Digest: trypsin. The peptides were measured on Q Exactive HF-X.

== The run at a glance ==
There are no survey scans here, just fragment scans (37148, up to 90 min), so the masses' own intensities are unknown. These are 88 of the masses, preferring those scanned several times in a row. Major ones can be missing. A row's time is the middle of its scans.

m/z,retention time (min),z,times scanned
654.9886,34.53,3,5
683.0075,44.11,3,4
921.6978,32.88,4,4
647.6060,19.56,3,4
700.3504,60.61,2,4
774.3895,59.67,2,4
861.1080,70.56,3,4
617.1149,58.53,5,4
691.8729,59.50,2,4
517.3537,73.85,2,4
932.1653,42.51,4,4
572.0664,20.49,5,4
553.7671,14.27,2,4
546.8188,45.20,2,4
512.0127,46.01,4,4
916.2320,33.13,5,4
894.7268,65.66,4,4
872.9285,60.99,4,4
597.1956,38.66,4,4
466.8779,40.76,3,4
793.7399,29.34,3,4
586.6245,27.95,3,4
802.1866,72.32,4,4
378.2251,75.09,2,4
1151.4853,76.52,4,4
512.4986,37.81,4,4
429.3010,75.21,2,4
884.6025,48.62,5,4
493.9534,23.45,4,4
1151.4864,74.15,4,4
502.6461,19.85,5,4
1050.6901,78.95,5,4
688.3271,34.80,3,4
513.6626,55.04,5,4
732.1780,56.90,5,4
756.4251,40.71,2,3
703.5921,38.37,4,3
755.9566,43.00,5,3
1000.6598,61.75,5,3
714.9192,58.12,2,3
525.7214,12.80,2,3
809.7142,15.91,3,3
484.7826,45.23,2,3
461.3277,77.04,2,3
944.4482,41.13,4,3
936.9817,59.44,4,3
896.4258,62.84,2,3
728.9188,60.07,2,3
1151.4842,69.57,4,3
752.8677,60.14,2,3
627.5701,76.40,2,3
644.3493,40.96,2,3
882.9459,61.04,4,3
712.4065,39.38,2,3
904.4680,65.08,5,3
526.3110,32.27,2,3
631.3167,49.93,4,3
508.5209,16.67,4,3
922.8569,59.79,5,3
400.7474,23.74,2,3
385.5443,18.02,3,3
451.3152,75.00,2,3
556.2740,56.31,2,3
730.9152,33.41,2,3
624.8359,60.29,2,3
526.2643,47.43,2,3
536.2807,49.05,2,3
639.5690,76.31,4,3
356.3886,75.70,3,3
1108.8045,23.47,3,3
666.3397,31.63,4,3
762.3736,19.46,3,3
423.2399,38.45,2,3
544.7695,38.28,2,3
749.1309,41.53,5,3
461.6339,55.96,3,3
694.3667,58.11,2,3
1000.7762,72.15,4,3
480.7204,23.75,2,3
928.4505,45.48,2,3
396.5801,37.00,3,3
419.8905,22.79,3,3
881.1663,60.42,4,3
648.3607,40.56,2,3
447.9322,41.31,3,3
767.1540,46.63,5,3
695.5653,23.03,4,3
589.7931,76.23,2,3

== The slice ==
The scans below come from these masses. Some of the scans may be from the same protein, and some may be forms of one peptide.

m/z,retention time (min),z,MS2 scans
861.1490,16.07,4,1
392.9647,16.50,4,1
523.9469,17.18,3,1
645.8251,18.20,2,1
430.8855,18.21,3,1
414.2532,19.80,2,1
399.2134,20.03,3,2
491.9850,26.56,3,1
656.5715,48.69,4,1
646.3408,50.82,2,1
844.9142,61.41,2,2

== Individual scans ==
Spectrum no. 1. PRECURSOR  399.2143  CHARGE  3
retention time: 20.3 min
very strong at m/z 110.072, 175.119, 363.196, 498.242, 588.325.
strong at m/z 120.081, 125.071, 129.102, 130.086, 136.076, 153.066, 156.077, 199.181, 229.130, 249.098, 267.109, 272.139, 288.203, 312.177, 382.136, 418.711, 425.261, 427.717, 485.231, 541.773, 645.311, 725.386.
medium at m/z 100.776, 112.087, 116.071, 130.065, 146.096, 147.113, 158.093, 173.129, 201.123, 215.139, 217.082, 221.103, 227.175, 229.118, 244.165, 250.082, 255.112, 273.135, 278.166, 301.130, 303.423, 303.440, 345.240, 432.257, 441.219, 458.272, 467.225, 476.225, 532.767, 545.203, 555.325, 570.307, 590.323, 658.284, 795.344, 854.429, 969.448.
Peak identities:
m/z 175.12: y1 +R
m/z 288.20: y2 +I
m/z 425.26: y3 +H
m/z 588.33: y4 +Y
m/z 725.39: y5 +H
m/z 363.20: y5 2+
m/z 854.43: y6 +E
m/z 427.72: y6 2+
m/z 969.45: y7 +D
m/z 485.23: y7 2+
m/z 541.77: y8 2+ +L
m/z 227.18: b2 +IL
m/z 158.09: y1-NH3
m/z 418.71: y6-H2O 2+
m/z 476.23: y7-H2O 2+
m/z 532.77: y8-H2O 2+
m/z 199.18: a2
m/z 201.12: int LD-CO
m/z 229.12: int LD
m/z 249.10: int EH-H2O
m/z 267.11: int EH
m/z 273.14: int HY-CO
m/z 301.13: int HY
m/z 382.14: int DEH
m/z 545.20: int DEHY
m/z 110.07: imm(H)
m/z 112.09: imm(R-NH3)
m/z 136.08: imm(Y)
Proposed peptides:
1. ILDEHYHIR, secure

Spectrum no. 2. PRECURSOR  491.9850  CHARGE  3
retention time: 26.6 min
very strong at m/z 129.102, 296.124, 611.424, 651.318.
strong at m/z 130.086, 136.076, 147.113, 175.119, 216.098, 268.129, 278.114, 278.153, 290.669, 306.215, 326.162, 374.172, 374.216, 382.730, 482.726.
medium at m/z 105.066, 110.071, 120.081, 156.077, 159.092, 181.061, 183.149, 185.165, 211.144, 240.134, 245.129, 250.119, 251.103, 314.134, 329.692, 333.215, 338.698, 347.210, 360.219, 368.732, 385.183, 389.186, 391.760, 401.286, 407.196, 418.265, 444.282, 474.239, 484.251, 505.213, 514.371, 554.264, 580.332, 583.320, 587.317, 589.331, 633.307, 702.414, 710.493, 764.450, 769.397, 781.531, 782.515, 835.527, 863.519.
Peak identities:
m/z 175.12: y1 +R
m/z 401.29: y3 +IL
m/z 514.37: y4 +I
m/z 611.42: y5 +P
m/z 306.22: y5 2+
m/z 710.49: y6 +V
m/z 781.53: y7 +A
m/z 580.33: b4
m/z 290.67: b4 2+
m/z 347.21: b5 2+ +L
m/z 764.45: b6 +A
m/z 382.73: b6 2+
m/z 863.52: b7 +V
m/z 338.70: b5-NH3 2+
m/z 374.22: b6-NH3 2+
m/z 835.53: a7
m/z 110.07: imm(H)
Proposed peptides:
1. RHTK[+57.0215]LAVPIILR, outside chance
2. RH[+57.0215]TKLAVPIILR, outside chance
Too few site-determining ions to place the modification firmly.

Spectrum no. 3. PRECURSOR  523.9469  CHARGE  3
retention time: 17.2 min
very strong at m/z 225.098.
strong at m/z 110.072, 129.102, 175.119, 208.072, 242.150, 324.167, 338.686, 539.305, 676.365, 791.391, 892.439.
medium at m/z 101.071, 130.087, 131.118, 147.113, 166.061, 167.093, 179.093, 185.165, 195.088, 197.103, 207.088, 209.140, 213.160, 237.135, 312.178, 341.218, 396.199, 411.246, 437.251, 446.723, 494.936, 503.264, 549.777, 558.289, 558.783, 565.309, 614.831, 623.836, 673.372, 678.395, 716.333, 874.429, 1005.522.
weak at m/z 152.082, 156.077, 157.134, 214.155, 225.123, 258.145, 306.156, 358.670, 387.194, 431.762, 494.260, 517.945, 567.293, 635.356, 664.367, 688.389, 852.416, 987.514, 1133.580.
Peak identities:
m/z 175.12: y1 +R
m/z 312.18: y2 +H
m/z 411.25: y3 +V
m/z 539.31: y4 +Q
m/z 676.37: y5 +H
m/z 338.69: y5 2+
m/z 791.39: y6 +N[+0.9840]
m/z 396.20: y6 2+
m/z 892.44: y7 +T
m/z 446.72: y7 2+
m/z 1005.52: y8 +L
m/z 503.26: y8 2+
m/z 1133.58: y9 +Q
m/z 567.29: y9 2+
m/z 623.84: y10 2+ +L
m/z 673.37: y11 2+ +V
m/z 494.94: y12 3+ +H
m/z 225.10: b2 +SH
m/z 324.17: b3 +V
m/z 437.25: b4 +L
m/z 565.31: b5 +Q
m/z 678.40: b6 +L
m/z 874.43: y7-H2O
m/z 987.51: y8-H2O
m/z 494.26: y8-H2O 2+
m/z 558.29: y9-H2O 2+
m/z 558.78: y9-NH3 2+
m/z 614.83: y10-H2O 2+
m/z 664.37: y11-H2O 2+
m/z 207.09: b2-H2O
m/z 306.16: b3-H2O
m/z 197.10: a2
m/z 517.95: p-H2O 3+
m/z 185.17: int VL-CO
m/z 209.14: int HV-CO
m/z 213.16: int VL
m/z 214.16: int LQ-CO
m/z 237.14: int HV
m/z 242.15: int LQ
m/z 341.22: int VLQ
m/z 101.07: imm(Q)
m/z 110.07: imm(H)
Proposed peptides:
1. SHVLQLTN[+0.9840]HQVHR, secure

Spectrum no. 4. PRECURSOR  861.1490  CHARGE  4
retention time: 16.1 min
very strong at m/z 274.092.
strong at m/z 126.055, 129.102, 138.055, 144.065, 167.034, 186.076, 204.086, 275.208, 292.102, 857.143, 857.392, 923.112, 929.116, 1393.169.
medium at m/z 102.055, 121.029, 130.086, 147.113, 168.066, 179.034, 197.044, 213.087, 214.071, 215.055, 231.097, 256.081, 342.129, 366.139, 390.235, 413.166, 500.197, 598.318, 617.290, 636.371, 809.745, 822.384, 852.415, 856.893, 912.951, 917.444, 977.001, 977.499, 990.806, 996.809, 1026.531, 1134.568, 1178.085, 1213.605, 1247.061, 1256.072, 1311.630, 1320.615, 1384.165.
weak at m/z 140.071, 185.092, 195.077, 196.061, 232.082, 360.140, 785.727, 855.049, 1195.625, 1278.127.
Peak identities:
m/z 147.11: y1 +K
m/z 275.21: y2 +K
m/z 390.24: y3 +D
m/z 636.37: y5 +FV
m/z 1195.63: y10
m/z 598.32: y10 2+
m/z 912.95: y16 2+
m/z 977.00: y17 2+ +K
m/z 1026.53: y18 2+ +V
m/z 1134.57: y20 2+ +SE
m/z 1178.09: y21 2+ +S
m/z 785.73: y21 3+
m/z 1213.61: y22 2+ +A
m/z 1278.13: y23 2+ +E
m/z 852.42: y23 3+
m/z 231.10: b2 +ET
m/z 360.14: b3 +E
m/z 1256.07: b23 2+
m/z 129.10: y1-H2O
m/z 130.09: y1-NH3
m/z 213.09: b2-H2O
m/z 342.13: b3-H2O
m/z 413.17: b4-H2O
m/z 500.20: b5-H2O
m/z 1247.06: b23-H2O 2+
m/z 102.06: a1
m/z 138.06: oxonium HexNAc fragment
m/z 144.07: oxonium HexNAc fragment
m/z 168.07: oxonium HexNAc-2H2O
m/z 186.08: oxonium HexNAc-H2O
m/z 204.09: oxonium HexNAc
m/z 274.09: oxonium NeuAc-H2O
m/z 292.10: oxonium NeuAc
m/z 366.14: oxonium HexHexNAc
m/z 929.12: Y0 3+
m/z 996.81: Y1 3+
m/z 1393.17: Y0 2+
m/z 977.50: y17 2+ iso1
Proposed peptides:
1. ETEASSEVKPTSTQDTSQKDFVDKK and O-linked sugar of composition HexNAc1Hex1NeuAc1 (+656.228 Da), position not fixed by the fragments, probable

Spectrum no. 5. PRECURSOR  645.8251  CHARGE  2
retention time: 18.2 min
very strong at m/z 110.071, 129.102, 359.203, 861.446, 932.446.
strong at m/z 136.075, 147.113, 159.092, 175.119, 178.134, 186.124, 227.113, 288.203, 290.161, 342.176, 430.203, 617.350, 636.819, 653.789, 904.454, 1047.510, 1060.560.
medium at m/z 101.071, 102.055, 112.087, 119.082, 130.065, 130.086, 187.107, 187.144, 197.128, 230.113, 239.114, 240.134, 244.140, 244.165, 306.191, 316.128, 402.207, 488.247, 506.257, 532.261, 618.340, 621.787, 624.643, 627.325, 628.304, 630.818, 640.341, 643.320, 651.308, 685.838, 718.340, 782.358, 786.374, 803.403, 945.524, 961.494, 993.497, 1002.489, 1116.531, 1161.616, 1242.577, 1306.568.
Peak identities:
m/z 175.12: y1 +R
m/z 359.20: y3 +PS
m/z 488.25: y4 +E
m/z 651.31: y5 +Y
m/z 861.45: y7 +PL
m/z 1047.51: y9 +GE
m/z 244.14: b2 +SR
m/z 430.20: b4 +GE
m/z 640.34: b6 +PL
m/z 803.40: b7 +Y
m/z 402.21: b7 2+
m/z 932.45: b8 +E
m/z 1116.53: b10 +PS
m/z 342.18: y3-NH3
m/z 227.11: b2-NH3
m/z 786.37: b7-NH3
m/z 904.45: a8
m/z 636.82: p-H2O 2+
m/z 102.06: imm(E)
m/z 112.09: imm(R-NH3)
m/z 136.08: imm(Y)
Proposed peptides:
1. SRGEPLYEPSR, secure

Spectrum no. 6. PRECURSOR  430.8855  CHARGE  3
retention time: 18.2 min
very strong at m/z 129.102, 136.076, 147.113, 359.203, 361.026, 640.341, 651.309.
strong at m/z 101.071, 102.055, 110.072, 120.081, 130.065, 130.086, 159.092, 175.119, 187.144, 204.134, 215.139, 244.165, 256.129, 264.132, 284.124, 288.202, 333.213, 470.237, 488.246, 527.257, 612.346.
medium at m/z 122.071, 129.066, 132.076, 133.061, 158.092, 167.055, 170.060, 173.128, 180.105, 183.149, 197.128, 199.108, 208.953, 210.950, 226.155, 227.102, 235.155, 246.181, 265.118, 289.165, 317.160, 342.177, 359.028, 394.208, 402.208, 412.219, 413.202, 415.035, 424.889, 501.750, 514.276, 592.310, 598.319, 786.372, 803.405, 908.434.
Same neutral mass as scan 5, at another charge and at about the same time. Shared peaks include scan 5's b6, b7, b7 2+, y1, y3, y4 and y5.
Peak identities:
m/z 175.12: y1 +R
m/z 359.20: y3 +PS
m/z 180.11: y3 2+
m/z 488.25: y4 +E
m/z 651.31: y5 +Y
m/z 527.26: b5
m/z 264.13: b5 2+
m/z 640.34: b6 +L
m/z 803.41: b7 +Y
m/z 402.21: b7 2+
m/z 158.09: y1-NH3
m/z 342.18: y3-NH3
m/z 470.24: y4-H2O
m/z 786.37: b7-NH3
m/z 612.35: a6
m/z 284.12: int GEP
m/z 102.06: imm(E)
m/z 136.08: imm(Y)
Proposed peptides:
1. SRGEPLYEPSR, probable

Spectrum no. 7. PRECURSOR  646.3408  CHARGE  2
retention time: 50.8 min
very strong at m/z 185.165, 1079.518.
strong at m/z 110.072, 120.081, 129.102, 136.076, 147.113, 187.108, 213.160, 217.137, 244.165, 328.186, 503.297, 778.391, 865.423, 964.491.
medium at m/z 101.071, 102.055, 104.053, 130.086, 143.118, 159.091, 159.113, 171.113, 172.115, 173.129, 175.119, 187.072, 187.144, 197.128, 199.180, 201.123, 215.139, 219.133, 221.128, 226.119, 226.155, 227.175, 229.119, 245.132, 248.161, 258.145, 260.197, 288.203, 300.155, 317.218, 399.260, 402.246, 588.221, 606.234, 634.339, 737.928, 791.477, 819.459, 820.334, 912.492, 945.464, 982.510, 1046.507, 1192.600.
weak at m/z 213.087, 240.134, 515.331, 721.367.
Peak identities:
m/z 147.11: y1 +K
m/z 260.20: y2 +I
m/z 317.22: y3 +G
m/z 503.30: y4 +W
m/z 634.34: y5 +M
m/z 721.37: y6 +S
m/z 778.39: y7 +G
m/z 865.42: y8 +S
m/z 964.49: y9 +V
m/z 1079.52: y10 +D
m/z 1192.60: y11 +I
m/z 213.16: b2 +VI
m/z 328.19: b3 +D
m/z 129.10: y1-H2O
m/z 130.09: y1-NH3
m/z 185.17: a2
m/z 143.12: int GI-CO
m/z 159.11: int VS-CO
m/z 171.11: int GI
m/z 187.11: int VS
m/z 201.12: int ID-CO
m/z 229.12: int ID
m/z 104.05: imm(M)
m/z 159.09: imm(W)
Proposed peptides:
1. VIDVSGSMWGIK, secure

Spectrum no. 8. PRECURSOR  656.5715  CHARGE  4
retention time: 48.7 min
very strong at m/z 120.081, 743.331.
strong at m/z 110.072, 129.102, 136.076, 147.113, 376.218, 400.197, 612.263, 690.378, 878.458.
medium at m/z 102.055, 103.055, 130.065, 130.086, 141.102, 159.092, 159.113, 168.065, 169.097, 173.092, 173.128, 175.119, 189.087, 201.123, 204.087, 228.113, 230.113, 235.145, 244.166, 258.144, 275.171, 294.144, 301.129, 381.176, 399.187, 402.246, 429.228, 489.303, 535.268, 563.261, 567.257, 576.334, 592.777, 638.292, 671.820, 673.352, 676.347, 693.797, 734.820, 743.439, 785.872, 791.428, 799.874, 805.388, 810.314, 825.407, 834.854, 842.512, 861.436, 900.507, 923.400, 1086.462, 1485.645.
Peak identities:
m/z 147.11: y1 +K
m/z 275.17: y2 +Q
m/z 376.22: y3 +T
m/z 489.30: y4 +L
m/z 576.33: y5 +S
m/z 690.38: y6 +N
m/z 791.43: y7 +T
m/z 878.46: y8 +S
m/z 400.20: b3 +VYH
m/z 563.26: b4 +Y
m/z 676.35: b5 +L
m/z 805.39: b6 +E
m/z 592.78: b10 2+
m/z 1485.65: b12 +WD
m/z 743.33: b12 2+
m/z 799.87: b13 2+ +I
m/z 129.10: y1-H2O
m/z 130.09: y1-NH3
m/z 258.14: y2-NH3
m/z 673.35: y6-NH3
m/z 861.44: y8-NH3
m/z 734.82: b12-NH3 2+
m/z 235.15: a2
m/z 535.27: a4
m/z 173.13: int SL-CO
m/z 189.09: int ST
m/z 201.12: int SL
m/z 230.11: int TQ
m/z 301.13: int YH
m/z 102.06: imm(E)
m/z 110.07: imm(H)
m/z 120.08: imm(F)
m/z 136.08: imm(Y)
m/z 159.09: imm(W)
Proposed peptides:
1. VYHYLEAGHNWDIFSTNSLTQK, secure

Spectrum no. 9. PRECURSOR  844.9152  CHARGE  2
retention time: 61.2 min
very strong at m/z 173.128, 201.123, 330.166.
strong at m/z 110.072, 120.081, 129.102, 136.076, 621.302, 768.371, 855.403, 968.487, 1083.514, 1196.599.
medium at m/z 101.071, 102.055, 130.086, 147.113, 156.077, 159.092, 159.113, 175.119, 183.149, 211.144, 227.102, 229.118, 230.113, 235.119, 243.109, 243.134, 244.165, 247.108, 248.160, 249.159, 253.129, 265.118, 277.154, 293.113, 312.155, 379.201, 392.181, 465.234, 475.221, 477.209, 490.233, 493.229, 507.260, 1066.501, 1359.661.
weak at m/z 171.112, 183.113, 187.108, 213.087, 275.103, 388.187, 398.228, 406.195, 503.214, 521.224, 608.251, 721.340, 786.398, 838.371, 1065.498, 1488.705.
Peak identities:
m/z 147.11: y1 +K
m/z 248.16: y2 +T
m/z 379.20: y3 +M
m/z 507.26: y4 +Q
m/z 621.30: y5 +N
m/z 768.37: y6 +F
m/z 855.40: y7 +S
m/z 968.49: y8 +L
m/z 1083.51: y9 +D
m/z 1196.60: y10 +L
m/z 1359.66: y11 +Y
m/z 1488.71: y12 +E
m/z 201.12: b2 +SL
m/z 330.17: b3 +E
m/z 493.23: b4 +Y
m/z 721.34: b6 +LD
m/z 129.10: y1-H2O
m/z 130.09: y1-NH3
m/z 490.23: y4-NH3
m/z 838.37: y7-NH3
m/z 1065.50: y9-H2O
m/z 183.11: b2-H2O
m/z 312.16: b3-H2O
m/z 475.22: b4-H2O
m/z 173.13: a2
m/z 465.23: a4
m/z 229.12: int LD
m/z 243.11: int NQ
m/z 243.13: int LE
m/z 249.16: int YL-CO
m/z 265.12: int EY-CO
m/z 275.10: int EY-H2O
m/z 277.15: int YL
m/z 293.11: int EY
m/z 388.19: int LEY-H2O
m/z 392.18: int YLD
m/z 406.20: int LEY
m/z 477.21: int SFNQ
m/z 521.22: int EYLD
m/z 101.07: imm(Q)
m/z 102.06: imm(E)
m/z 120.08: imm(F)
m/z 136.08: imm(Y)
m/z 1066.50: y9-H2O iso1
Proposed peptides:
1. SLEYLDLSFNQMTK, secure

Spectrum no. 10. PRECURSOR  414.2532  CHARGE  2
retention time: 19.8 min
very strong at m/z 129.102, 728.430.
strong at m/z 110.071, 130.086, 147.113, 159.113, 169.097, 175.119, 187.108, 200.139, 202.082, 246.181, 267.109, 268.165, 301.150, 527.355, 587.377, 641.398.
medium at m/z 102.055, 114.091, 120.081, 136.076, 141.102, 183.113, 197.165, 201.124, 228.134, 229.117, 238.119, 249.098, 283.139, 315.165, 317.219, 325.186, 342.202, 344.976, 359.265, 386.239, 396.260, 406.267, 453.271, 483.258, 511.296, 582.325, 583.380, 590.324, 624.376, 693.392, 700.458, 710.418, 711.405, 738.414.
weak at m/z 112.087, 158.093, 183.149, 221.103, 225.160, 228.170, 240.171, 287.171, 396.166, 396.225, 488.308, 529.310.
Peak identities:
m/z 147.11: y1 +K
m/z 246.18: y2 +V
m/z 317.22: y3 +A
m/z 527.36: y5 +IP
m/z 641.40: y6 +N
m/z 728.43: y7 +S
m/z 187.11: b2 +VS
m/z 301.15: b3 +N
m/z 582.33: b6 +IPA
m/z 129.10: y1-H2O
m/z 130.09: y1-NH3
m/z 228.17: y2-H2O
m/z 396.26: y4-H2O
m/z 624.38: y6-NH3
m/z 710.42: y7-H2O
m/z 711.41: y7-NH3
m/z 169.10: b2-H2O
m/z 283.14: b3-H2O
m/z 396.23: b4-H2O
m/z 159.11: a2
m/z 200.14: int NI-CO
m/z 202.08: int SN
m/z 228.13: int NI
m/z 268.17: int PAV
m/z 315.17: int SNI
m/z 325.19: int NIP
Proposed peptides:
1. VSNIPAVK, favoured
2. VSNLPAVK, outside chance
The sequence fits with Ile and with Leu.

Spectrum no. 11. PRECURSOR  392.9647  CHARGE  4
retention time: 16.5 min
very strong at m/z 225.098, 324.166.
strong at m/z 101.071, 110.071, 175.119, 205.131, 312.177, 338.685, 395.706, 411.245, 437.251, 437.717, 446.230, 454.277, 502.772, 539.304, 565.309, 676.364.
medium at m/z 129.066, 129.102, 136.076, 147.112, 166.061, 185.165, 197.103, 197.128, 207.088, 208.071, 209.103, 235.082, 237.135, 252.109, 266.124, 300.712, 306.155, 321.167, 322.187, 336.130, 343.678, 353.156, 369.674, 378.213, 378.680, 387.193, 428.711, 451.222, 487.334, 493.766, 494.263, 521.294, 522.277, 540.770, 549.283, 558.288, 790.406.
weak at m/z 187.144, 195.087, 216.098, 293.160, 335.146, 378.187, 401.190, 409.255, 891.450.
Compared with scan 3, the neutral mass is about 0.99 Da lighter. Recurring here: scan 3's b4, b5, y1, y2, y3, y4, y5 and y5 2+. Moved by the same mass, divided by the ion's charge: scan 3's y6 to 790.41, y6 2+ to 395.71, y7 to 891.45, y7 2+ to 446.23, y8 2+ to 502.77.
Peak identities:
m/z 175.12: y1 +R
m/z 312.18: y2 +H
m/z 411.25: y3 +V
m/z 539.30: y4 +Q
m/z 676.36: y5 +H
m/z 338.69: y5 2+
m/z 790.41: y6 +N
m/z 395.71: y6 2+
m/z 891.45: y7 +T
m/z 446.23: y7 2+
m/z 502.77: y8 2+ +L
m/z 225.10: b2 +SH
m/z 324.17: b3 +V
m/z 437.25: b4 +L
m/z 565.31: b5 +Q
m/z 521.29: y4-H2O
m/z 522.28: y4-NH3
m/z 387.19: y6-NH3 2+
m/z 437.72: y7-NH3 2+
m/z 493.77: y8-H2O 2+
m/z 494.26: y8-NH3 2+
m/z 558.29: y9-NH3 2+
m/z 207.09: b2-H2O
m/z 306.16: b3-H2O
m/z 197.10: a2
m/z 409.26: a4
m/z 216.10: int TN
m/z 237.14: int HV
m/z 252.11: int NH
m/z 266.12: int HQ
m/z 335.15: int TNH-H2O
m/z 353.16: int TNH
m/z 101.07: imm(Q)
m/z 110.07: imm(H)
Proposed peptides:
1. SHVLQLTNHQVHR, secure

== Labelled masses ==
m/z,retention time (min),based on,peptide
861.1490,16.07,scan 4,ETEASSEVKPTSTQDTSQKDFVDKK + O-linked sugar of composition HexNAc1Hex1NeuAc1 (+656.228 Da) (site open)
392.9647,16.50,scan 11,SHVLQLTNHQVHR
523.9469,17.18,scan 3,SHVLQLTN[+0.9840]HQVHR
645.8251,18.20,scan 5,SRGEPLYEPSR
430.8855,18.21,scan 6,SRGEPLYEPSR
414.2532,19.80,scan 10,VSNIPAVK (I or L uncertain)
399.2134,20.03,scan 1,ILDEHYHIR
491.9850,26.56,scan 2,RHTK[+57.0215]LAVPIILR (only a guess)
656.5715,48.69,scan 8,VYHYLEAGHNWDIFSTNSLTQK
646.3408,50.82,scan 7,VIDVSGSMWGIK
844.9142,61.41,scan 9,SLEYLDLSFNQMTK